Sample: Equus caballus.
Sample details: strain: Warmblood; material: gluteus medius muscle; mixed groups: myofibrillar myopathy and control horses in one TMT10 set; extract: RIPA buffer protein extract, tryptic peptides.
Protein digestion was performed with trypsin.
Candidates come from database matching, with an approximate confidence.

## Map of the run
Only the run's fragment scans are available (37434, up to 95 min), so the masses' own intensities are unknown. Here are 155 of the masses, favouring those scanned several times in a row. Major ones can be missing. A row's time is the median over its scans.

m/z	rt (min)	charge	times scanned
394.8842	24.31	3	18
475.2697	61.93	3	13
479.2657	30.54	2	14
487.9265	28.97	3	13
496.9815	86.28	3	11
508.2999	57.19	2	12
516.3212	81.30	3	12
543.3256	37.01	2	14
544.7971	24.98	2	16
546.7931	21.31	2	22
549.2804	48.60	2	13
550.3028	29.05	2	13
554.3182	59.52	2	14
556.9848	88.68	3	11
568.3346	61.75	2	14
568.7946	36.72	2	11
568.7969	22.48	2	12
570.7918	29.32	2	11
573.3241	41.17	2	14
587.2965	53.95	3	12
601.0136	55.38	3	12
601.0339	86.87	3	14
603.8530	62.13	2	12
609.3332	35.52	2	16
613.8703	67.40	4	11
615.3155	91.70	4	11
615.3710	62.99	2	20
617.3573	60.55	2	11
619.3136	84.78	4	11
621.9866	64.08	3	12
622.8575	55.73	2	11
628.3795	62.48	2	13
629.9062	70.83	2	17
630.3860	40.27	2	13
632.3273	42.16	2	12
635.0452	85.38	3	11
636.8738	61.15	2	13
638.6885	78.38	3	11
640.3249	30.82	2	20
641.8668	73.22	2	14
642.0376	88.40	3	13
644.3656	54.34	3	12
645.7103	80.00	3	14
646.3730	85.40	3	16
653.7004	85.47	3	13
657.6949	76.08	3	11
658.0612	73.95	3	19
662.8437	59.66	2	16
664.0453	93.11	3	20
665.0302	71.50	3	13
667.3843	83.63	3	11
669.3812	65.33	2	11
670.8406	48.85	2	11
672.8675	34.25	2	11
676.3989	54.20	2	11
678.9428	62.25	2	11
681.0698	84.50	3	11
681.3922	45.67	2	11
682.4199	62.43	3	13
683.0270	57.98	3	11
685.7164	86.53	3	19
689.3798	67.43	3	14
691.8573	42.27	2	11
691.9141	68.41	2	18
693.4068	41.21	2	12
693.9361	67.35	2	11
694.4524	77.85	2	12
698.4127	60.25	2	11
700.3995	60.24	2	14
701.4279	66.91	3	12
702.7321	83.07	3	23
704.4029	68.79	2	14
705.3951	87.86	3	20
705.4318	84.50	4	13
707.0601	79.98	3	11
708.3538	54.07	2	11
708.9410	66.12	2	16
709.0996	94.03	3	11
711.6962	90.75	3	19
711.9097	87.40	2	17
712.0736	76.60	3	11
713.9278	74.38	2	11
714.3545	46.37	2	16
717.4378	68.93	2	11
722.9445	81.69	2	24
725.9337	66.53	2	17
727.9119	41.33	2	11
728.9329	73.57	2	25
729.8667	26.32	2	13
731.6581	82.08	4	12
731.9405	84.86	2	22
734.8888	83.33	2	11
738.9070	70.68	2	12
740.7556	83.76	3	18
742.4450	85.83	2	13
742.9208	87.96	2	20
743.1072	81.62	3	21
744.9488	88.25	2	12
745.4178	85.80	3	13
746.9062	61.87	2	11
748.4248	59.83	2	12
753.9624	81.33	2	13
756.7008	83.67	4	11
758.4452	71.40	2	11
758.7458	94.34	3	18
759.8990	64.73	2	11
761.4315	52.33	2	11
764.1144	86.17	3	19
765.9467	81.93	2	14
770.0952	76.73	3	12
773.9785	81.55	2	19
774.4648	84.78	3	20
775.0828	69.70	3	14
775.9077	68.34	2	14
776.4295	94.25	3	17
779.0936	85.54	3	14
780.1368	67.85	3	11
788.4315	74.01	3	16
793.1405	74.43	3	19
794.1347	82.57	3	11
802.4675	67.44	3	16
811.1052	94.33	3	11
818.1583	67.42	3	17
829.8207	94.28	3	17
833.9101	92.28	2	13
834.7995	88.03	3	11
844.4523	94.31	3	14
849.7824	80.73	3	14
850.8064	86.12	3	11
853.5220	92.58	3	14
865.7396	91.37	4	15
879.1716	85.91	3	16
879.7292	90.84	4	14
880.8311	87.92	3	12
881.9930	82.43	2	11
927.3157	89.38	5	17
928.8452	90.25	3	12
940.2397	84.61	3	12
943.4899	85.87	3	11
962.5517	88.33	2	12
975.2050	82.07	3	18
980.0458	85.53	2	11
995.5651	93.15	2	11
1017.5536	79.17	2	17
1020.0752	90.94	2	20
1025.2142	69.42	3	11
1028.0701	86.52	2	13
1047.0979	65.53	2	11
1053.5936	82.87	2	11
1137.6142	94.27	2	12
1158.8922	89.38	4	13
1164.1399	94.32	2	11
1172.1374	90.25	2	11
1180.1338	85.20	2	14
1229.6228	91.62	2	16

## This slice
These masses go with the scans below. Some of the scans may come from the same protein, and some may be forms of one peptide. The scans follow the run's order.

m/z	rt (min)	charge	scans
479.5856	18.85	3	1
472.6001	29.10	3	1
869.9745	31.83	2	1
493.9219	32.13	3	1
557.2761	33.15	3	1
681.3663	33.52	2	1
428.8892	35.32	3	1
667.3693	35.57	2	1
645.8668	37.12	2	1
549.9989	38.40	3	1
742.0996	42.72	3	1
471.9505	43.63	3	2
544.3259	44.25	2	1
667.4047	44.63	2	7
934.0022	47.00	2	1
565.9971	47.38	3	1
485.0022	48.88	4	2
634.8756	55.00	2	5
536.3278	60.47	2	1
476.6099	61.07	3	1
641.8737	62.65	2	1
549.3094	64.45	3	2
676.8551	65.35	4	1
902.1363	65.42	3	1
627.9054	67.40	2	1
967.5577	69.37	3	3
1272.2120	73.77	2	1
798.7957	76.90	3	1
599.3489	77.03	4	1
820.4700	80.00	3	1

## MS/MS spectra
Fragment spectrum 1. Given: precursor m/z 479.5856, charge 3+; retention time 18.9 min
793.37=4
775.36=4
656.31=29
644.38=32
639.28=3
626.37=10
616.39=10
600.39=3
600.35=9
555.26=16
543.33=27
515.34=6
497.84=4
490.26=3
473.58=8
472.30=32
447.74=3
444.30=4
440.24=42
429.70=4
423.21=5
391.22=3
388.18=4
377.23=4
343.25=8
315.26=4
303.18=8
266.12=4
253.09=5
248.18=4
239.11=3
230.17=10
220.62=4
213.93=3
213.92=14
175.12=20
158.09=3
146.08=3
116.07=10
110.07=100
Fragment ions: 110.07 [immonium H]; 158.09 [y(1)-NH3]; 175.12 [y(1)]; 220.62 [y(3)²⁺]; 230.17 [intact tag]; 239.11 [TH internal]; 253.09 [DH internal]; 266.12 [HQ internal]; 303.18 [y(2)]; 315.26 [a(1)]; 343.25 [b(1)]; 388.18 [y(6)-H2O²⁺]; 391.22 [b(5)²⁺]; 423.21 [y(3)-NH3]; 440.24 [y(3)]; 444.30 [a(2)]; 472.30 [b(2)]; 473.58 [parent-H2O³⁺]; 490.26 [b(7)-H2O²⁺]; 515.34 [a(3)]; 543.33 [b(3)]; 555.26 [y(4)]; 616.39 [a(4)]; 626.37 [b(4)-H2O]; 639.28 [y(5)-NH3]; 644.38 [b(4)]; 656.31 [y(5)]; 775.36 [y(6)-H2O]; 793.37 [y(6)]
Peptide call: [TMT6plex]-LEATHTDHQR
Probability: 99%

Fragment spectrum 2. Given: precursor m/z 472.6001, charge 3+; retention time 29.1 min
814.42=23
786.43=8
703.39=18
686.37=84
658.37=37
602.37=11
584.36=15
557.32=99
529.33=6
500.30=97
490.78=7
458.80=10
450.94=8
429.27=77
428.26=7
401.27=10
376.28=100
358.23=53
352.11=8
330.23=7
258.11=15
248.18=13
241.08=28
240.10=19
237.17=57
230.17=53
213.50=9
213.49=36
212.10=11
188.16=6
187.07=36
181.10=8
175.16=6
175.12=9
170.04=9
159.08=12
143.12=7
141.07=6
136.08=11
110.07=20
Fragment ions: 159.08 [GE-CO internal]; 187.07 [GE internal]; 230.17 [intact tag]; 237.17 [y(2)²⁺]; 240.10 [EQ-H2O internal]; 258.11 [EQ internal]; 330.23 [a(1)]; 358.23 [b(1)]; 376.28 [y(1)]; 401.27 [a(2)]; 429.27 [b(2)]; 500.30 [b(3)]; 529.33 [a(4)]; 557.32 [b(4)]; 584.36 [y(3)-H2O]; 602.37 [y(3)]; 658.37 [a(5)]; 686.37 [b(5)]; 786.43 [a(6)]; 814.42 [b(6)]
Peptide call: [TMT6plex]-QAAGEQEPK[TMT6plex]
Probability: 99%

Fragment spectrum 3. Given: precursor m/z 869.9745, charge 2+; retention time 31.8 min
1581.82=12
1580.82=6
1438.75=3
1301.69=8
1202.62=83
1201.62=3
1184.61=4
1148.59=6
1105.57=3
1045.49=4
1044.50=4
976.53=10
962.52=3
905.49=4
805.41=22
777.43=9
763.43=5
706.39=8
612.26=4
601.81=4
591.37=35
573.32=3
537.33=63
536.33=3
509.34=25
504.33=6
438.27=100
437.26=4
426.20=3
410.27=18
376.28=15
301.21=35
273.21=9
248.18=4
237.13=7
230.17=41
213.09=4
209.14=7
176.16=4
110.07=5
Fragment ions: 110.07 [immonium H]; 209.14 [HV-CO internal]; 230.17 [intact tag]; 237.13 [HV internal]; 273.21 [a(1)]; 301.21 [b(1)]; 376.28 [y(1)]; 410.27 [a(2)]; 426.20 [PEAQ internal]; 438.27 [b(2)]; 504.33 [y(2)]; 509.34 [a(3)]; 537.33 [b(3)]; 591.37 [y(3)]; 601.81 [y(9)²⁺]; 612.26 [PEAQAD internal]; 706.39 [y(4)]; 763.43 [b(5)]; 777.43 [y(5)]; 905.49 [y(6)]; 962.52 [b(7)]; 976.53 [y(7)]; 1105.57 [y(8)]; 1148.59 [b(9)]; 1184.61 [y(9)-H2O]; 1202.62 [y(9)]; 1301.69 [y(10)]; 1438.75 [y(11)]
Peptide call: [TMT6plex]-AHVPEAQADSQK[TMT6plex]
Probability: 99%

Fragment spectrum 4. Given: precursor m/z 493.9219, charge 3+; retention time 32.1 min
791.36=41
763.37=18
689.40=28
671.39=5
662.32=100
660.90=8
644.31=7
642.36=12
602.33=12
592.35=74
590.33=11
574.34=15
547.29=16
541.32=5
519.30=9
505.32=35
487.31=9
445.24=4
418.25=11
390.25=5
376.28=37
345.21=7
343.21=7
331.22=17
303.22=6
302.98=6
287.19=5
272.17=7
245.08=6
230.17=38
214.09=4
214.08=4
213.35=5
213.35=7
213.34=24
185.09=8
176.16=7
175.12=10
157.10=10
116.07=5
Fragment ions: 157.10 [PS-CO internal]; 185.09 [PS internal]; 230.17 [intact tag]; 245.08 [ED internal]; 303.22 [a(1)]; 331.22 [b(1)]; 345.21 [y(4)²⁺]; 376.28 [y(1)]; 390.25 [a(2)]; 418.25 [b(2)]; 487.31 [y(2)-H2O]; 505.32 [y(2)]; 519.30 [a(3)]; 547.29 [b(3)]; 574.34 [y(3)-H2O]; 592.35 [y(3)]; 644.31 [b(4)-H2O]; 662.32 [b(4)]; 671.39 [y(4)-H2O]; 689.40 [y(4)]; 763.37 [a(5)]; 791.36 [b(5)]
Peptide call: [TMT6plex]-TSEDEPSEK[TMT6plex]
Probability: 99%

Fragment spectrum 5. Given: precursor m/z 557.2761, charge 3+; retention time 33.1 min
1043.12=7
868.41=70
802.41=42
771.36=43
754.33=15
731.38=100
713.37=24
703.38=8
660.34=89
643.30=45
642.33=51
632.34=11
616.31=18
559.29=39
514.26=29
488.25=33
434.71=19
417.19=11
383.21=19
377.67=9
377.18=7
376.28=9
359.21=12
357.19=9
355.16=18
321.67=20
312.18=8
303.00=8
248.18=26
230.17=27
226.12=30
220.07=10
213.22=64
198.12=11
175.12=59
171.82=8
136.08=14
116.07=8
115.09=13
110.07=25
Fragment ions: 110.07 [immonium H]; 175.12 [y(1)]; 198.12 [PQ-CO internal]; 226.12 [PQ internal]; 230.17 [intact tag]; 312.18 [y(2)]; 355.16 [PQE internal]; 359.21 [b(1)]; 377.18 [y(6)-H2O²⁺]; 377.67 [y(6)-NH3²⁺]; 383.21 [y(3)]; 434.71 [y(7)²⁺]; 488.25 [b(2)]; 514.26 [y(4)]; 559.29 [b(3)]; 632.34 [a(4)]; 642.33 [b(4)-H2O]; 643.30 [y(5)]; 660.34 [b(4)]; 703.38 [a(5)]; 713.37 [b(5)-H2O]; 731.38 [b(5)]; 754.33 [y(6)-NH3]; 771.36 [y(6)]; 802.41 [b(6)]; 868.41 [y(7)]
Peptide call: [TMT6plex]-EEATAAPQEMAHR
Probability: 99%

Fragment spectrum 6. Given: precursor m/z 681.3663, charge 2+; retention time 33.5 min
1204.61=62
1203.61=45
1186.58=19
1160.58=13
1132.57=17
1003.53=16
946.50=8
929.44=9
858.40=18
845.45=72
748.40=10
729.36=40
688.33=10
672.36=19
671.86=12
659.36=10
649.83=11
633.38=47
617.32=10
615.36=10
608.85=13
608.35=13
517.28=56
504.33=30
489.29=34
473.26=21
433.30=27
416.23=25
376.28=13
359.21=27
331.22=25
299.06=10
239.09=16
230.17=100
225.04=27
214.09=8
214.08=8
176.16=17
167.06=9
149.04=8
Fragment ions: 230.17 [intact tag]; 331.22 [a(1)]; 359.21 [b(1)]; 376.28 [y(1)]; 416.23 [b(2)]; 433.30 [y(2)]; 489.29 [a(3)]; 504.33 [y(3)]; 517.28 [b(3)]; 615.36 [y(4)-H2O]; 633.38 [y(4)]; 672.36 [parent-H2O²⁺]; 729.36 [b(5)]; 748.40 [y(5)]; 845.45 [y(6)]; 858.40 [b(6)]; 929.44 [b(7)]; 946.50 [y(7)]; 1003.53 [y(8)]
Peptide call: [TMT6plex]-EGTPDEAGK[TMT6plex]
Probability: 99%

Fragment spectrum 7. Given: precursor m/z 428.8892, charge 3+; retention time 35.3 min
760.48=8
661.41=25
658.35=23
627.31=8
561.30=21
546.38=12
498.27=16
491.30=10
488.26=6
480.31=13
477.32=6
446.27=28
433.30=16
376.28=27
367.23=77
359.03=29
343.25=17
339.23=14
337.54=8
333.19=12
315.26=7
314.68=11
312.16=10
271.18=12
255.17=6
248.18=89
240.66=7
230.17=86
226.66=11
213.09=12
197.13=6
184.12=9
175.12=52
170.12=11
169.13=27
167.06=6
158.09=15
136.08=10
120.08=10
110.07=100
Fragment ions: 110.07 [immonium H]; 158.09 [y(1)-NH3]; 175.12 [y(1)]; 184.12 [b(1)²⁺]; 213.09 [PD internal]; 230.17 [intact tag]; 333.19 [y(3)]; 339.23 [a(1)]; 367.23 [b(1)]; 446.27 [y(4)]; 498.27 [b(2)]; 561.30 [y(5)]; 627.31 [b(3)]; 658.35 [y(6)]
Peptide call: [TMT6plex]-HMEPDLSAR
Probability: 99%

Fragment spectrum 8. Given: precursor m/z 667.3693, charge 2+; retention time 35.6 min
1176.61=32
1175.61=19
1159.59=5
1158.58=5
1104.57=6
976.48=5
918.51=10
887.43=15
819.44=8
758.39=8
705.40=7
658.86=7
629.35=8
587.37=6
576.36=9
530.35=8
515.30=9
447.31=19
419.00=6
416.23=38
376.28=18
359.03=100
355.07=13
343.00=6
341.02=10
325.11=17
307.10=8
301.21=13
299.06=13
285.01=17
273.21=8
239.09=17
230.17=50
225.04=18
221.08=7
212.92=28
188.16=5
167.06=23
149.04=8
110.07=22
Fragment ions: 230.17 [intact tag]; 273.21 [a(1)]; 301.21 [b(1)]; 376.28 [y(1)]; 416.23 [b(2)]; 447.31 [y(2)]; 515.30 [b(3)]; 576.36 [y(3)]; 629.35 [b(4)]; 658.86 [parent-NH3²⁺]; 705.40 [y(4)]; 758.39 [b(5)]; 819.44 [y(5)]; 887.43 [b(6)]; 918.51 [y(6)]
Peptide call: [TMT6plex]-ADVNEEAK[TMT6plex]
Probability: 99%

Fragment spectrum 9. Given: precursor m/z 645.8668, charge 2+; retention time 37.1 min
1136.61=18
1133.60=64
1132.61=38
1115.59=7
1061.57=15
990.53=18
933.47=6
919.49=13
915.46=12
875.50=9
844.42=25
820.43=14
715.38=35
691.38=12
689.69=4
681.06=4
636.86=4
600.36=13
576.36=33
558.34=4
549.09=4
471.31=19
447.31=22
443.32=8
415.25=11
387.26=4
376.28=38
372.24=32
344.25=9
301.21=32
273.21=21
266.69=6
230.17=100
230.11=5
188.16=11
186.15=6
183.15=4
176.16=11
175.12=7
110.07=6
Fragment ions: 230.17 [intact tag]; 273.21 [a(1)]; 301.21 [b(1)]; 344.25 [a(2)]; 372.24 [b(2)]; 376.28 [y(1)]; 443.32 [a(3)]; 447.31 [y(2)]; 471.31 [b(3)]; 558.34 [y(3)-H2O]; 576.36 [y(3)]; 600.36 [b(4)]; 636.86 [parent-H2O²⁺]; 691.38 [y(4)]; 715.38 [b(5)]; 820.43 [y(5)]; 844.42 [b(6)]; 915.46 [b(7)]; 919.49 [y(6)]; 990.53 [y(7)]
Peptide call: [TMT6plex]-AAVEDEAK[TMT6plex]
Probability: 99%

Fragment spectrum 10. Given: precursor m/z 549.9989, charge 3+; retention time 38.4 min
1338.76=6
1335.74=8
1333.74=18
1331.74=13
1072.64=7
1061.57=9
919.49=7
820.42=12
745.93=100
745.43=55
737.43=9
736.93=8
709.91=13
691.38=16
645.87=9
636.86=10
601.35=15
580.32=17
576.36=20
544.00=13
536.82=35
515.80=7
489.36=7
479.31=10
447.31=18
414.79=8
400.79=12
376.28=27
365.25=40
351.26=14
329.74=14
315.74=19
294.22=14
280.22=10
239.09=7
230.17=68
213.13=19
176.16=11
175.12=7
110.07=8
Against scan 9, the neutral mass is about 357.26 Da heavier. Shared peaks include scan 9's y(1), y(2), y(3), y(4), y(5) and y(6). Shifted by that mass: scan 9's b(5) to 1072.64 (b(6) here).
Fragment ions: 230.17 [intact tag]; 294.22 [b(1)²⁺]; 329.74 [b(2)²⁺]; 365.25 [b(3)²⁺]; 376.28 [y(1)]; 414.79 [b(4)²⁺]; 447.31 [y(2)]; 479.31 [b(5)²⁺]; 536.82 [b(6)²⁺]; 544.00 [parent-H2O³⁺]; 576.36 [y(3)]; 601.35 [b(7)²⁺]; 636.86 [b(8)²⁺]; 691.38 [y(4)]; 820.42 [y(5)]; 919.49 [y(6)]; 1061.57 [y(8)]; 1072.64 [b(6)]
Peptide call: [TMT6plex]-K[TMT6plex]AAVEDEAK[TMT6plex]
Probability: 99%

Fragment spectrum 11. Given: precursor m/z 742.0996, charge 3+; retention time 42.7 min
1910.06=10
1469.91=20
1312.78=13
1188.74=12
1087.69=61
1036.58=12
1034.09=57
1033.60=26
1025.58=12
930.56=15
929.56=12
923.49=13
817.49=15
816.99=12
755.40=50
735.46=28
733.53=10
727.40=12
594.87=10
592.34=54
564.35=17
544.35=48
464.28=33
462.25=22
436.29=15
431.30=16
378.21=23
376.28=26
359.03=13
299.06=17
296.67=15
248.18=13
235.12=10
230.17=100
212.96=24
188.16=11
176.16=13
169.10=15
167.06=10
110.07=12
Fragment ions: 110.07 [immonium H]; 169.10 [PA internal]; 230.17 [intact tag]; 296.67 [b(3)²⁺]; 376.28 [y(1)]; 378.21 [b(4)²⁺]; 431.30 [y(3)²⁺]; 436.29 [a(2)]; 462.25 [b(6)²⁺]; 464.28 [b(2)]; 544.35 [y(5)²⁺]; 564.35 [a(3)]; 592.34 [b(3)]; 594.87 [y(6)²⁺]; 727.40 [a(4)]; 733.53 [y(2)]; 735.46 [y(9)²⁺]; 755.40 [b(4)]; 816.99 [y(10)²⁺]; 817.49 [y(10)²⁺ 13C]; 923.49 [b(6)]; 1036.58 [b(7)]; 1087.69 [y(5)]; 1188.74 [y(6)]; 1469.91 [y(9)]
Peptide call: [TMT6plex]-PHQYPALTPEQK[TMT6plex]K[TMT6plex]
Probability: 99%

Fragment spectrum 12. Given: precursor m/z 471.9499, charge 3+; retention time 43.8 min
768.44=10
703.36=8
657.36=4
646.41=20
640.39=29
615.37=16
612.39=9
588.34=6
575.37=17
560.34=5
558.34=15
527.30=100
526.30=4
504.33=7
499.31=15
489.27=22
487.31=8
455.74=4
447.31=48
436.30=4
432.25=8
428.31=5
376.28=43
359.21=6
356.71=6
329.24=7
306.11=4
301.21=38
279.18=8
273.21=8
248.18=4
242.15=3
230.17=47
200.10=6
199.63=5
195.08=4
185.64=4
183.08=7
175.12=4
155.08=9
Fragment ions: 200.10 [QA internal]; 230.17 [intact tag]; 242.15 [LQ internal]; 273.21 [a(1)]; 301.21 [b(1)]; 376.28 [y(1)]; 447.31 [y(2)]; 499.31 [a(3)]; 527.30 [b(3)]; 558.34 [y(3)-NH3]; 575.37 [y(3)]; 612.39 [a(4)]; 640.39 [b(4)]; 646.41 [y(4)]; 768.44 [b(5)]
Peptide call: [TMT6plex]-APELQAQAK[TMT6plex]
Probability: 99%

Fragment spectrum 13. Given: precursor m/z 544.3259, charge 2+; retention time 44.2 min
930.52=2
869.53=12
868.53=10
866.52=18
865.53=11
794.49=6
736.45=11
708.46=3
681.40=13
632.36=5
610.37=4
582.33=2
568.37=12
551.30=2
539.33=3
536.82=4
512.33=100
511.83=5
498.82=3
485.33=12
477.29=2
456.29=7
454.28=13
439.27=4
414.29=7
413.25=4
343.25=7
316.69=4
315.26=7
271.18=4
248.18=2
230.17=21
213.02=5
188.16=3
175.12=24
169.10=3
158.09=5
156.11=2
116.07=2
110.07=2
Fragment ions: 158.09 [y(1)-NH3]; 175.12 [y(1)]; 230.17 [intact tag]; 271.18 [y(2)-NH3]; 315.26 [a(1)]; 343.25 [b(1)]; 414.29 [b(2)]; 439.27 [y(4)-NH3]; 456.29 [y(4)]; 485.33 [b(3)]; 512.33 [parent-CH4SO²⁺]; 539.33 [y(5)-CH4SO]; 568.37 [b(4)-CH4SO]; 610.37 [y(6)-CH4SO]; 632.36 [b(4)]; 681.40 [y(7)-CH4SO]; 736.45 [b(6)-CH4SO]
Peptide call: [TMT6plex]-LAAM[Oxidation]PALR
Probability: 99%

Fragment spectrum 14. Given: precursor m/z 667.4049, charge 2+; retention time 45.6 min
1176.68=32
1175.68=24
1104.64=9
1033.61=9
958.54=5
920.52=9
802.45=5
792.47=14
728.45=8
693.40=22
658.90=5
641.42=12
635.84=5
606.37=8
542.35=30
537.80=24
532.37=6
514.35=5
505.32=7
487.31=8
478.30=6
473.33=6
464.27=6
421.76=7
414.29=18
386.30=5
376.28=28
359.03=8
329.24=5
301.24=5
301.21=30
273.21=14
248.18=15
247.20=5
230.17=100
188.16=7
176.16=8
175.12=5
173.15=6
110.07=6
Fragment ions: 230.17 [intact tag]; 273.21 [a(1)]; 301.21 [b(1)]; 376.28 [y(1)]; 386.30 [a(2)]; 414.29 [b(2)]; 487.31 [y(2)-H2O]; 505.32 [y(2)]; 514.35 [a(3)]; 542.35 [b(3)]; 606.37 [y(3)]; 641.42 [b(4)]; 658.90 [parent-NH3²⁺]; 693.40 [y(4)]; 728.45 [b(5)]; 792.47 [y(5)]; 920.52 [y(6)]; 958.54 [b(7)]; 1033.61 [y(7)]
Peptide call: [TMT6plex]-ALQVSTEK[TMT6plex]
Probability: 99%

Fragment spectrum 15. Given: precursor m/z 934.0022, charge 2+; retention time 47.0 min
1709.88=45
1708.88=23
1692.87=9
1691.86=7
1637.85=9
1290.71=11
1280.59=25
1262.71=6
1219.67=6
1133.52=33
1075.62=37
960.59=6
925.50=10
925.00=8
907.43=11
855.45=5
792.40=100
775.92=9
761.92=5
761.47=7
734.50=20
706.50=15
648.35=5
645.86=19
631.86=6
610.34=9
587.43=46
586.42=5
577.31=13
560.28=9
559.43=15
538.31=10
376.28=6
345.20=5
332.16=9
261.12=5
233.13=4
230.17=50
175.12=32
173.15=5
Fragment ions: 175.12 [y(1)]; 230.17 [intact tag]; 233.13 [PY-CO internal]; 261.12 [PY internal]; 332.16 [APY internal]; 559.43 [a(1)]; 560.28 [y(5)-NH3]; 577.31 [y(5)]; 587.43 [b(1)]; 610.34 [b(7)²⁺]; 645.86 [b(8)²⁺]; 648.35 [y(6)]; 706.50 [a(2)]; 734.50 [b(2)]; 775.92 [b(10)²⁺]; 792.40 [y(8)]; 907.43 [y(9)]; 925.00 [parent-H2O²⁺]; 925.50 [parent-NH3²⁺]; 960.59 [b(4)]; 1075.62 [b(5)]; 1133.52 [y(11)]; 1219.67 [b(7)]; 1262.71 [a(8)]; 1280.59 [y(12)]; 1290.71 [b(8)]
Peptide call: [TMT6plex]-K[TMT6plex]FPEDGSAPYAAR
Probability: 99%

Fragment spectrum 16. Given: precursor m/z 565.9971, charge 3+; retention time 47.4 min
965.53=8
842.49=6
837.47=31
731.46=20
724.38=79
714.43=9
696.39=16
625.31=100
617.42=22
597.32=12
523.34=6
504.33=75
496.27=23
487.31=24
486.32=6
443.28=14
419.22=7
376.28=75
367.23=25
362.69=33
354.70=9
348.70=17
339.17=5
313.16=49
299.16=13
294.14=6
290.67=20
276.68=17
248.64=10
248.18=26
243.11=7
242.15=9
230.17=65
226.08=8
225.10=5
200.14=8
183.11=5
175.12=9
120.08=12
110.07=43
Fragment ions: 110.07 [immonium H]; 230.17 [intact tag]; 242.15 [LQ internal]; 243.11 [QN internal]; 248.64 [b(2)²⁺]; 313.16 [b(3)²⁺]; 362.69 [b(4)²⁺]; 367.23 [b(1)]; 376.28 [y(1)]; 486.32 [y(2)-H2O]; 487.31 [y(2)-NH3]; 496.27 [b(2)]; 504.33 [y(2)]; 597.32 [a(3)]; 617.42 [y(3)]; 625.31 [b(3)]; 696.39 [a(4)]; 714.43 [y(4)-NH3]; 724.38 [b(4)]; 731.46 [y(4)]; 837.47 [b(5)]; 842.49 [y(5)-NH3]; 965.53 [b(6)]
Peptide call: [TMT6plex]-HEEVLQNLQK[TMT6plex]
Probability: 99%

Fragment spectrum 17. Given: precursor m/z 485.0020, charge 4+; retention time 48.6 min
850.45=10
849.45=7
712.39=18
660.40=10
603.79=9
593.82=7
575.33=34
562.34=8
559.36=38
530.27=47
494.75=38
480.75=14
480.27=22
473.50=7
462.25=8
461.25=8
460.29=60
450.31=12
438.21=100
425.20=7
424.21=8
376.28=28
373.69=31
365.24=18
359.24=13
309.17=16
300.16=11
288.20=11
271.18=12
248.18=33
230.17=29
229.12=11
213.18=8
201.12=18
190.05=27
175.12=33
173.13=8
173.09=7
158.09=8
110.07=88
Fragment ions: 110.07 [immonium H]; 158.09 [y(1)-NH3]; 173.09 [AT internal]; 173.13 [TV-CO internal]; 175.12 [y(1)]; 201.12 [TV internal]; 230.17 [intact tag]; 271.18 [y(2)-NH3]; 288.20 [y(2)]; 300.16 [b(3)-H2O²⁺]; 309.17 [b(3)²⁺]; 359.24 [y(3)]; 365.24 [a(1)]; 373.69 [b(4)²⁺]; 438.21 [b(5)²⁺]; 460.29 [y(4)]; 462.25 [b(2)-H2O]; 480.27 [b(2)]; 480.75 [parent-NH3⁴⁺]; 494.75 [b(6)²⁺]; 530.27 [b(7)²⁺]; 559.36 [y(5)]; 603.79 [b(8)²⁺]; 660.40 [y(6)]
Peptide call: [TMT6plex]-YSHEEIAM[Oxidation]ATVTALR
Probability: 99%

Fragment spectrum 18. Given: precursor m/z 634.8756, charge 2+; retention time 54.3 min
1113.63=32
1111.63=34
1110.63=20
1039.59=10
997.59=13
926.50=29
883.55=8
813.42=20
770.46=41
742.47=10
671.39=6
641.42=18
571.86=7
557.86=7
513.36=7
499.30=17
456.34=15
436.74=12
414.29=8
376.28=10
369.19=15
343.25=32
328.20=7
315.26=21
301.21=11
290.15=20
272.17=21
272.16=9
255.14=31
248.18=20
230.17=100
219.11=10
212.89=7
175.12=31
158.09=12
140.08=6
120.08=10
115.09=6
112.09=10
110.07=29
Fragment ions: 112.09 [immonium R-NH3]; 158.09 [y(1)-NH3]; 175.12 [y(1)]; 230.17 [intact tag]; 255.14 [y(2)-NH3]; 272.17 [y(2)]; 315.26 [a(1)]; 343.25 [b(1)]; 369.19 [y(3)-NH3]; 456.34 [b(2)]; 499.30 [y(4)]; 513.36 [b(3)]; 641.42 [b(4)]; 742.47 [a(5)]; 770.46 [b(5)]; 813.42 [y(7)]; 883.55 [b(6)]; 926.50 [y(8)]; 997.59 [b(7)]
Peptide call: [TMT6plex]-LLGQEINPR
Probability: 99%

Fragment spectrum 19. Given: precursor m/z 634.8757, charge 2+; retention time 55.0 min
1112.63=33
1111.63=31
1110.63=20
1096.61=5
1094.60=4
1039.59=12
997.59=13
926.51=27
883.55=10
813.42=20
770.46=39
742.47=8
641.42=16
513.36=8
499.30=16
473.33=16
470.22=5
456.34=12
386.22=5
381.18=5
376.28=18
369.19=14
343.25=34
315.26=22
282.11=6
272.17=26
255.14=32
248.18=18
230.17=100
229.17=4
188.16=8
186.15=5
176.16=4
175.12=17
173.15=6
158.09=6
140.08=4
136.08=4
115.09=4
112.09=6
The same precursor as scan 18. The peaks in common include that scan's b(5), b(6), b(7), y(1), y(2), y(4), y(7) and y(8).
Fragment ions: 112.09 [immonium R-NH3]; 158.09 [y(1)-NH3]; 175.12 [y(1)]; 230.17 [intact tag]; 255.14 [y(2)-NH3]; 272.17 [y(2)]; 315.26 [a(1)]; 343.25 [b(1)]; 369.19 [y(3)-NH3]; 386.22 [y(3)]; 456.34 [b(2)]; 499.30 [y(4)]; 513.36 [b(3)]; 641.42 [b(4)]; 742.47 [a(5)]; 770.46 [b(5)]; 813.42 [y(7)]; 883.55 [b(6)]; 926.51 [y(8)]; 997.59 [b(7)]
Peptide call: [TMT6plex]-LLGQEINPR
Probability: 99%

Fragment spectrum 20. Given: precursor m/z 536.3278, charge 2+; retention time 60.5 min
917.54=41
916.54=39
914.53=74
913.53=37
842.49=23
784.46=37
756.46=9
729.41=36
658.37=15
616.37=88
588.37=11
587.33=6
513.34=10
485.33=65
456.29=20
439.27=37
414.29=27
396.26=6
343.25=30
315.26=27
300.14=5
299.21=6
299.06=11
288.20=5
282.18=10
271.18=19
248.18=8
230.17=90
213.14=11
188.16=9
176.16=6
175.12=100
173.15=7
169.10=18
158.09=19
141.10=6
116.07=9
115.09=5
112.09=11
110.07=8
Against scan 13, the neutral mass is about 16.00 Da lighter. The peaks in common include scan 13's b(1), b(2), b(3), y(1) and y(4). Moved by the same mass: scan 13's b(4) to 616.37.
Fragment ions: 112.09 [immonium R-NH3]; 141.10 [PA-CO internal]; 158.09 [y(1)-NH3]; 169.10 [PA internal]; 175.12 [y(1)]; 230.17 [intact tag]; 271.18 [y(2)-NH3]; 282.18 [PAL internal]; 288.20 [y(2)]; 300.14 [AMP internal]; 315.26 [a(1)]; 343.25 [b(1)]; 414.29 [b(2)]; 439.27 [y(4)-NH3]; 456.29 [y(4)]; 485.33 [b(3)]; 587.33 [y(5)]; 588.37 [a(4)]; 616.37 [b(4)]; 658.37 [y(6)]; 729.41 [y(7)]; 756.46 [a(6)]; 784.46 [b(6)]
Peptide call: [TMT6plex]-LAAMPALR
Probability: 99%

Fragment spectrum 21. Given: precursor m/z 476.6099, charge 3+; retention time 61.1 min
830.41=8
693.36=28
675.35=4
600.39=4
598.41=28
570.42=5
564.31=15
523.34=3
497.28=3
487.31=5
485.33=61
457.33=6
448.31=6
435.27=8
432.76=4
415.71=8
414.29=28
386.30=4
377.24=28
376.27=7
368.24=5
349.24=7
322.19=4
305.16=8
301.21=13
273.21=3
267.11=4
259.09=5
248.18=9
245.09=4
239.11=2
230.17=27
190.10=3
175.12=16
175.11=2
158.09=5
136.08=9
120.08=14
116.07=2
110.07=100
Fragment ions: 110.07 [immonium H]; 120.08 [immonium F]; 158.09 [y(1)-NH3]; 175.12 [y(1)]; 230.17 [intact tag]; 239.11 [HE-CO internal]; 259.09 [EE internal]; 267.11 [HE internal]; 273.21 [a(1)]; 301.21 [b(1)]; 305.16 [y(2)-NH3]; 322.19 [y(2)]; 368.24 [b(5)²⁺]; 386.30 [a(2)]; 414.29 [b(2)]; 415.71 [y(6)²⁺]; 432.76 [b(6)²⁺]; 435.27 [y(3)]; 457.33 [a(3)]; 485.33 [b(3)]; 497.28 [b(7)²⁺]; 564.31 [y(4)]; 570.42 [a(4)]; 598.41 [b(4)]; 675.35 [y(5)-H2O]; 693.36 [y(5)]; 830.41 [y(6)]
Peptide call: [TMT6plex]-ALALHEELFR
Probability: 99%

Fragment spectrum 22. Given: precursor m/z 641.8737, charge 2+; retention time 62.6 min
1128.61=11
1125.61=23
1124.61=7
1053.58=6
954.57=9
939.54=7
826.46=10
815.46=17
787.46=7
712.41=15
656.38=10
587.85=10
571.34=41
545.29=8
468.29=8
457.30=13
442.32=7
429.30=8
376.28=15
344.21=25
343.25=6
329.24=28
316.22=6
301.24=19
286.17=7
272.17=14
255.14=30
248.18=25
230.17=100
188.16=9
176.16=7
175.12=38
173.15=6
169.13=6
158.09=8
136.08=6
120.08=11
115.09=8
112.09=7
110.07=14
Fragment ions: 112.09 [immonium R-NH3]; 120.08 [immonium F]; 158.09 [y(1)-NH3]; 175.12 [y(1)]; 230.17 [intact tag]; 255.14 [y(2)-NH3]; 272.17 [y(2)]; 316.22 [a(1)]; 344.21 [b(1)]; 429.30 [a(2)]; 457.30 [b(2)]; 468.29 [y(4)]; 571.34 [b(3)]; 712.41 [y(6)]; 787.46 [a(5)]; 815.46 [b(5)]; 826.46 [y(7)]; 939.54 [y(8)]
Peptide call: [TMT6plex]-NINPFPVPR
Probability: 99%

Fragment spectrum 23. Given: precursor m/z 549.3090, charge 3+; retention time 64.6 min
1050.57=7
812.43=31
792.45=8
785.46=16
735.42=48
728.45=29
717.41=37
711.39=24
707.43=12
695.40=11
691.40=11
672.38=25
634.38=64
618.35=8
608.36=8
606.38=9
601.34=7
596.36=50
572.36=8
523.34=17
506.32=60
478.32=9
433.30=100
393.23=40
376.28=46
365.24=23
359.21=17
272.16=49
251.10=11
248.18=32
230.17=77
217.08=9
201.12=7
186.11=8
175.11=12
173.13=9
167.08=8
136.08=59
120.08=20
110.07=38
Fragment ions: 136.08 [immonium Y]; 173.13 [TV-CO internal]; 201.12 [TV internal]; 217.08 [TD internal]; 230.17 [intact tag]; 365.24 [a(1)]; 376.28 [y(1)]; 393.23 [b(1)]; 433.30 [y(2)]; 478.32 [a(2)]; 506.32 [b(2)]; 596.36 [y(3)]; 606.38 [a(3)]; 634.38 [b(3)]; 707.43 [a(4)]; 711.39 [y(4)]; 717.41 [b(4)-H2O]; 735.42 [b(4)]; 812.43 [y(5)]; 1050.57 [b(7)]
Peptide call: [TMT6plex]-YLQTVTDYGK[TMT6plex]
Probability: 99%

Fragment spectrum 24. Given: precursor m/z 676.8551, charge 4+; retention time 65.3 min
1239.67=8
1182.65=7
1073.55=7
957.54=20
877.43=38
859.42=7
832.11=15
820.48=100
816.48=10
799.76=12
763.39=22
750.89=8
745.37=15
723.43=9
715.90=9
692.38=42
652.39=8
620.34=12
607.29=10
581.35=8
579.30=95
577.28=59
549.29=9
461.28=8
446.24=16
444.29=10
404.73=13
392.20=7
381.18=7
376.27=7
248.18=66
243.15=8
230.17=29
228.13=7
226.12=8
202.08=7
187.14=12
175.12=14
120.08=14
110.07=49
Fragment ions: 110.07 [immonium H]; 120.08 [immonium F]; 175.12 [y(1)]; 202.08 [SN internal]; 226.12 [PQ internal]; 228.13 [NL internal]; 230.17 [intact tag]; 444.29 [y(4)]; 446.24 [b(2)]; 549.29 [a(3)]; 577.28 [b(3)]; 581.35 [y(5)]; 620.34 [y(12)²⁺]; 652.39 [y(6)]; 723.43 [y(7)]; 745.37 [b(5)-H2O]; 750.89 [y(14)²⁺]; 763.39 [b(5)]; 820.48 [y(8)]; 859.42 [b(6)-H2O]; 877.43 [b(6)]; 957.54 [y(9)]; 1073.55 [b(8)-H2O]; 1182.65 [y(11)]; 1239.67 [y(12)]
Peptide call: [TMT6plex]-DTMVSNLTLNFGPQHPAAHGVLR
Probability: 99%

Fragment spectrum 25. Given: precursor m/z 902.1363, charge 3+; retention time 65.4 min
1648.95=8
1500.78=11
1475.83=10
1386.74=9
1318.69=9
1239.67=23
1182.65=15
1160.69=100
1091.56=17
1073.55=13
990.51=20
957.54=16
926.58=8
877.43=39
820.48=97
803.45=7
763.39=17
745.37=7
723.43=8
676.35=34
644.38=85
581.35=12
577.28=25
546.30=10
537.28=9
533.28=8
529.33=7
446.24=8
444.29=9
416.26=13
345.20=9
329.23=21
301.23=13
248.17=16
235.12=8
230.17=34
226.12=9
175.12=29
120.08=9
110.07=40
The same neutral mass as scan 24, in a different charge state and at about the same time. Recurring here: that scan's y(1), y(4), y(5), y(7), y(8), y(9), y(11) and y(12).
Fragment ions: 110.07 [immonium H]; 120.08 [immonium F]; 175.12 [y(1)]; 226.12 [PQ internal]; 230.17 [intact tag]; 235.12 [HP internal]; 345.20 [b(1)]; 444.29 [y(4)]; 446.24 [b(2)]; 533.28 [PAAHGV internal]; 577.28 [b(3)]; 581.35 [y(5)]; 676.35 [b(4)]; 723.43 [y(7)]; 745.37 [b(5)-H2O]; 763.39 [b(5)]; 803.45 [y(8)-NH3]; 820.48 [y(8)]; 877.43 [b(6)]; 957.54 [y(9)]; 990.51 [b(7)]; 1073.55 [b(8)-H2O]; 1091.56 [b(8)]; 1182.65 [y(11)]; 1239.67 [y(12)]; 1318.69 [b(10)]; 1386.74 [y(13)]; 1500.78 [y(14)]
Peptide call: [TMT6plex]-DTMVSNLTLNFGPQHPAAHGVLR
Probability: 99%
Likely also present: [TMT6plex]-VSLDPHAQVAVGILR/2 at m/z 902.53, with 644.38 [b(4)]; 926.58 [y(9)]; 1160.69 [y(11)]; 1475.83 [y(14)]

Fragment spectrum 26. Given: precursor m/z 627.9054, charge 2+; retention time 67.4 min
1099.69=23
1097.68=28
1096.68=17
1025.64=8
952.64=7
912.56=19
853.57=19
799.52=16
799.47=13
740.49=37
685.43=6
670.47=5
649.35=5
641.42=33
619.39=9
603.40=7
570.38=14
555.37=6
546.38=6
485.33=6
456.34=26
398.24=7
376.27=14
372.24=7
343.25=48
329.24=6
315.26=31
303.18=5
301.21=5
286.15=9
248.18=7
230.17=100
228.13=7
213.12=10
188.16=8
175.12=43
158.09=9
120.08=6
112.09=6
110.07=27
Fragment ions: 112.09 [immonium R-NH3]; 158.09 [y(1)-NH3]; 175.12 [y(1)]; 230.17 [intact tag]; 286.15 [y(3)-NH3]; 303.18 [y(3)]; 315.26 [a(1)]; 343.25 [b(1)]; 398.24 [LGNL internal]; 456.34 [b(2)]; 619.39 [parent-NH3²⁺]; 740.49 [b(5)]; 799.47 [y(8)]; 912.56 [y(9)]; 952.64 [b(7)]
Peptide call: [TMT6plex]-ILGNLVLAGR
Probability: 95%

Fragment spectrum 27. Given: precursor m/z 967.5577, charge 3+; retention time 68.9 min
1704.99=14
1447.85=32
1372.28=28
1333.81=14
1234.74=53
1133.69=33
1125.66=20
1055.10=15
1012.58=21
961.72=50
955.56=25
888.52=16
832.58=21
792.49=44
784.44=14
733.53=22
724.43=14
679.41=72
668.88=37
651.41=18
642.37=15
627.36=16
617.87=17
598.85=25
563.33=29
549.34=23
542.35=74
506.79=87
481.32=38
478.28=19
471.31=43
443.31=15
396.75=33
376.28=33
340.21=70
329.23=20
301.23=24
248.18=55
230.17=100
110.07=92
Fragment ions: 110.07 [immonium H]; 230.17 [intact tag]; 340.21 [b(5)²⁺]; 376.28 [y(1)]; 396.75 [b(6)²⁺]; 478.28 [b(7)²⁺]; 481.32 [y(4)²⁺]; 506.79 [b(8)²⁺]; 542.35 [b(4)]; 563.33 [b(9)²⁺]; 598.85 [b(10)²⁺]; 617.87 [y(7)²⁺]; 627.36 [b(11)²⁺]; 651.41 [a(5)]; 668.88 [b(12)-H2O²⁺]; 679.41 [b(5)]; 724.43 [y(9)²⁺]; 733.53 [y(2)]; 784.44 [b(14)²⁺]; 792.49 [b(6)]; 888.52 [y(13)²⁺]; 955.56 [b(7)]; 1012.58 [b(8)]; 1055.10 [y(16)²⁺]; 1125.66 [b(9)]; 1133.69 [y(6)]; 1234.74 [y(7)]; 1333.81 [y(8)]; 1447.85 [y(9)]; 1704.99 [y(12)]
Peptide call: [TMT6plex]-AGLAHLYGIAGTVNVTGDEVK[TMT6plex]K[TMT6plex]
Probability: 99%

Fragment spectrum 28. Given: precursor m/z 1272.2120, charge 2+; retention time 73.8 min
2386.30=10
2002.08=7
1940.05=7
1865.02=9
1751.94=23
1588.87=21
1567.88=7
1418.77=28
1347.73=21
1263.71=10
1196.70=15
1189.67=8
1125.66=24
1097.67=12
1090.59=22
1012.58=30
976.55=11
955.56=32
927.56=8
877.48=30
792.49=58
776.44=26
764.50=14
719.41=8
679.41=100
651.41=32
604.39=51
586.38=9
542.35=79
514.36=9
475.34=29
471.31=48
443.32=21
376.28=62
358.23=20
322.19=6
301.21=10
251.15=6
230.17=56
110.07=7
Relative to scan 27, the neutral mass is about 357.24 Da lighter. Recurring here: that scan's b(4), b(5), b(6), b(7), b(8), b(9) and y(1). Moved by the same mass: scan 27's y(6) to 776.44 (y(5) here), y(7) to 877.48 (y(6) here), y(8) to 976.55 (y(7) here), y(9) to 1090.59 (y(8) here), y(12) to 1347.73 (y(11) here).
Fragment ions: 110.07 [immonium H]; 230.17 [intact tag]; 251.15 [HL internal]; 301.21 [b(1)]; 322.19 [LAH internal]; 358.23 [b(2)]; 376.28 [y(1)]; 443.32 [a(3)]; 471.31 [b(3)]; 475.34 [y(2)]; 514.36 [a(4)]; 542.35 [b(4)]; 586.38 [y(3)-H2O]; 604.39 [y(3)]; 651.41 [a(5)]; 679.41 [b(5)]; 719.41 [y(4)]; 764.50 [a(6)]; 776.44 [y(5)]; 792.49 [b(6)]; 877.48 [y(6)]; 927.56 [a(7)]; 955.56 [b(7)]; 976.55 [y(7)]; 1012.58 [b(8)]; 1090.59 [y(8)]; 1097.67 [a(9)]; 1125.66 [b(9)]; 1189.67 [y(9)]; 1196.70 [b(10)]; 1263.71 [parent-NH3²⁺]; 1347.73 [y(11)]; 1418.77 [y(12)]; 1567.88 [b(14)]; 1588.87 [y(14)]; 1751.94 [y(15)]; 1865.02 [y(16)]; 1940.05 [b(18)]; 2002.08 [y(17)]
Peptide call: [TMT6plex]-AGLAHLYGIAGTVNVTGDEVK[TMT6plex]
Probability: 99%

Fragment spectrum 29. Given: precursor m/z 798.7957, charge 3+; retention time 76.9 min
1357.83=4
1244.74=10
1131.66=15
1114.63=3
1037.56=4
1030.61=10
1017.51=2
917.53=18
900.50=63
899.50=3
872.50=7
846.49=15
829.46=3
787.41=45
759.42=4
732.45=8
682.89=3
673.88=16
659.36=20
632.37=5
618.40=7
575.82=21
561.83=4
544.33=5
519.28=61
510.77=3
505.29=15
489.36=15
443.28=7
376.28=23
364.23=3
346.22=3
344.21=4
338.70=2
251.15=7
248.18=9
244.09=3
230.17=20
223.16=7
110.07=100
Fragment ions: 110.07 [immonium H]; 223.16 [IH-CO internal]; 230.17 [intact tag]; 244.09 [DQ internal]; 251.15 [IH internal]; 344.21 [b(1)]; 364.23 [IHL internal]; 376.28 [y(1)]; 443.28 [b(2)]; 489.36 [y(2)]; 510.77 [b(7)-NH3²⁺]; 519.28 [b(7)²⁺]; 544.33 [b(3)]; 575.82 [b(8)²⁺]; 618.40 [y(3)]; 632.37 [b(9)²⁺]; 659.36 [b(4)]; 673.88 [b(10)-H2O²⁺]; 682.89 [b(10)²⁺]; 732.45 [y(4)]; 759.42 [a(5)]; 787.41 [b(5)]; 829.46 [y(5)-NH3]; 846.49 [y(5)]; 872.50 [a(6)]; 900.50 [b(6)]; 917.53 [y(6)]; 1030.61 [y(7)]; 1037.56 [b(7)]; 1114.63 [y(8)-NH3]; 1131.66 [y(8)]; 1244.74 [y(9)]; 1357.83 [y(10)]
Peptide call: [TMT6plex]-NVTDQIHLITLANNELK[TMT6plex]
Probability: 99%

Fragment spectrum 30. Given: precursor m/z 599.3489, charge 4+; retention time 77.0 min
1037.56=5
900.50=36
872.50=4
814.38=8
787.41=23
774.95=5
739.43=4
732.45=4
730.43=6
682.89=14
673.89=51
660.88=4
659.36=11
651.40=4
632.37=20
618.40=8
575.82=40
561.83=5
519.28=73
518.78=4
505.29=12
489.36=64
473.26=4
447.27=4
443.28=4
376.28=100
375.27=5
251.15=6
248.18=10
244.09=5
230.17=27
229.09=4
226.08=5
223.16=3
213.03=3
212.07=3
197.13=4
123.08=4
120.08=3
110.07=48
Same neutral mass as scan 29, at another charge and at about the same time. Shared peaks include that scan's b(7)²⁺, b(8)²⁺, b(9)²⁺, b(10)²⁺, y(1), y(2), y(3) and y(4).
Fragment ions: 110.07 [immonium H]; 223.16 [IH-CO internal]; 229.09 [NN internal]; 230.17 [intact tag]; 244.09 [DQ internal]; 251.15 [IH internal]; 376.28 [y(1)]; 443.28 [b(2)]; 489.36 [y(2)]; 519.28 [b(7)²⁺]; 575.82 [b(8)²⁺]; 618.40 [y(3)]; 632.37 [b(9)²⁺]; 659.36 [b(4)]; 673.89 [b(10)-H2O²⁺]; 682.89 [b(10)²⁺]; 730.43 [b(11)-H2O²⁺]; 732.45 [y(4)]; 739.43 [b(11)²⁺]; 774.95 [b(12)²⁺]; 787.41 [b(5)]; 872.50 [a(6)]; 900.50 [b(6)]; 1037.56 [b(7)]
Peptide call: [TMT6plex]-NVTDQIHLITLANNELK[TMT6plex]
Probability: 99%

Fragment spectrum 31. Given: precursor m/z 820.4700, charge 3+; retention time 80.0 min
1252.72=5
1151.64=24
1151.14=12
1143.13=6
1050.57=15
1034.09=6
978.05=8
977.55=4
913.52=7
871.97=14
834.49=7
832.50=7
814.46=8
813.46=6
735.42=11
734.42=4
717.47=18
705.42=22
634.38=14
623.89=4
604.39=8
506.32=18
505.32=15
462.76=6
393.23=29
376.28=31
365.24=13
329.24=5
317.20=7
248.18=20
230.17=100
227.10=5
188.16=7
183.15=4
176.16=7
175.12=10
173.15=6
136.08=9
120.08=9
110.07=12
Against scan 23, the neutral mass is about 813.48 Da heavier. The peaks in common include scan 23's b(1), b(2), b(3), b(4), b(7) and y(1).
Fragment ions: 136.08 [immonium Y]; 230.17 [intact tag]; 365.24 [a(1)]; 376.28 [y(1)]; 393.23 [b(1)]; 505.32 [y(2)]; 506.32 [b(2)]; 604.39 [y(3)]; 623.89 [y(7)²⁺]; 634.38 [b(3)]; 705.42 [y(8)²⁺]; 717.47 [y(4)]; 735.42 [b(4)]; 813.46 [y(10)²⁺]; 814.46 [b(10)²⁺]; 832.50 [y(5)]; 834.49 [b(5)]; 871.97 [b(11)²⁺]; 913.52 [y(12)²⁺]; 977.55 [y(13)²⁺]; 978.05 [b(13)²⁺]; 1034.09 [y(14)²⁺]; 1050.57 [b(7)]
Peptide call: [TMT6plex]-YLQTVTDYGK[TMT6plex]DLVEK[TMT6plex]
Probability: 99%

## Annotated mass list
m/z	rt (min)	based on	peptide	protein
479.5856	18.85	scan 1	[TMT6plex]-LEATHTDHQR	CLIP1
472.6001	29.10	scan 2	[TMT6plex]-QAAGEQEPK[TMT6plex]	SMTNL1
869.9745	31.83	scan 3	[TMT6plex]-AHVPEAQADSQK[TMT6plex]	SMTNL1
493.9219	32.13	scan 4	[TMT6plex]-TSEDEPSEK[TMT6plex]	FBP2
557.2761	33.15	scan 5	[TMT6plex]-EEATAAPQEMAHR	SMTNL1
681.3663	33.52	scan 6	[TMT6plex]-EGTPDEAGK[TMT6plex]	SMTNL1
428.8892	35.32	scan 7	[TMT6plex]-HMEPDLSAR	ECSIT
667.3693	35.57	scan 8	[TMT6plex]-ADVNEEAK[TMT6plex]	SMTNL1
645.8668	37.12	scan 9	[TMT6plex]-AAVEDEAK[TMT6plex]	SMTNL1
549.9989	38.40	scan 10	[TMT6plex]-K[TMT6plex]AAVEDEAK[TMT6plex]	SMTNL1
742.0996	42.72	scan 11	[TMT6plex]-PHQYPALTPEQK[TMT6plex]K[TMT6plex]	ALDOA
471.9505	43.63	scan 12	[TMT6plex]-APELQAQAK[TMT6plex]	APOA2
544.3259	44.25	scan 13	[TMT6plex]-LAAM[Oxidation]PALR	LRRC20
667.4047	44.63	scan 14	[TMT6plex]-ALQVSTEK[TMT6plex]	CLIP1
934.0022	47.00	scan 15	[TMT6plex]-K[TMT6plex]FPEDGSAPYAAR	FBP2
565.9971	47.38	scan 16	[TMT6plex]-HEEVLQNLQK[TMT6plex]	CLIP1
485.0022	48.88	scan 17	[TMT6plex]-YSHEEIAM[Oxidation]ATVTALR	ALDOA
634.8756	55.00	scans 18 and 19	[TMT6plex]-LLGQEINPR	KYAT1
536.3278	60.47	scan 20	[TMT6plex]-LAAMPALR	LRRC20
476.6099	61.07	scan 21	[TMT6plex]-ALALHEELFR	ECSIT
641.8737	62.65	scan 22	[TMT6plex]-NINPFPVPR	ECSIT
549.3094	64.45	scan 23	[TMT6plex]-YLQTVTDYGK[TMT6plex]	APOA2
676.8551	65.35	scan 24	[TMT6plex]-DTMVSNLTLNFGPQHPAAHGVLR	NDUFS2
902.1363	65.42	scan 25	[TMT6plex]-DTMVSNLTLNFGPQHPAAHGVLR	NDUFS2
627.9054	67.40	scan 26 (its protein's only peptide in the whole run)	[TMT6plex]-ILGNLVLAGR	RIMBP2 (rests on one peptide)
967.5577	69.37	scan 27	[TMT6plex]-AGLAHLYGIAGTVNVTGDEVK[TMT6plex]K[TMT6plex]	FBP2
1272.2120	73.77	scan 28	[TMT6plex]-AGLAHLYGIAGTVNVTGDEVK[TMT6plex]	FBP2
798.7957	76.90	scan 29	[TMT6plex]-NVTDQIHLITLANNELK[TMT6plex]	LRRC20
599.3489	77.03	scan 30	[TMT6plex]-NVTDQIHLITLANNELK[TMT6plex]	LRRC20
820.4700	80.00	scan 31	[TMT6plex]-YLQTVTDYGK[TMT6plex]DLVEK[TMT6plex]	APOA2

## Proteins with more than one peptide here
- Scans 1, 14 and 16: 3 peptides of CAP-Gly domain containing linker protein 1 (CLIP1, A0A3Q2HLV0). These scans cover residues 513-522, 544-551 and 994-1003 of its 2148 residues.
- Scans 2, 3, 5, 6, 8, 9 and 10: 7 peptides of Smoothelin like 1 (SMTNL1, F6R563). These scans cover residues 45-53, 97-109, 148-155, 160-168 and 201-221 of its 485 residues.
- Scans 4, 15, 27 and 28: 4 peptides of Fructose-1,6-bisphosphatase isozyme 2 (FBP2, F6YTD3). These scans cover residues 52-73, 143-151 and 232-244 of its 361 residues.
- Scans 7, 21 and 22: 3 peptides of Evolutionarily conserved signaling intermediate in Toll pathway, mitochondrial (ECSIT, A0A9L0RW64). These scans cover residues 68-77, 209-217 and 233-241 of its 461 residues.
- Scans 11 and 17: 2 peptides of Fructose-bisphosphate aldolase (ALDOA, A0A3Q2L254). These scans cover residues 46-58 and 288-302 of its 408 residues.
- Scans 12, 23 and 31: 3 peptides of Apolipoprotein A-II (APOA2, P83704). These scans cover residues 14-28 and 31-39 of its 76 residues.
- Scans 13, 20, 29 and 30: 2 peptides of Leucine rich repeat containing 20 (LRRC20, A0A9L0R7U6). These scans cover residues 90-106 and 183-190 of its 227 residues.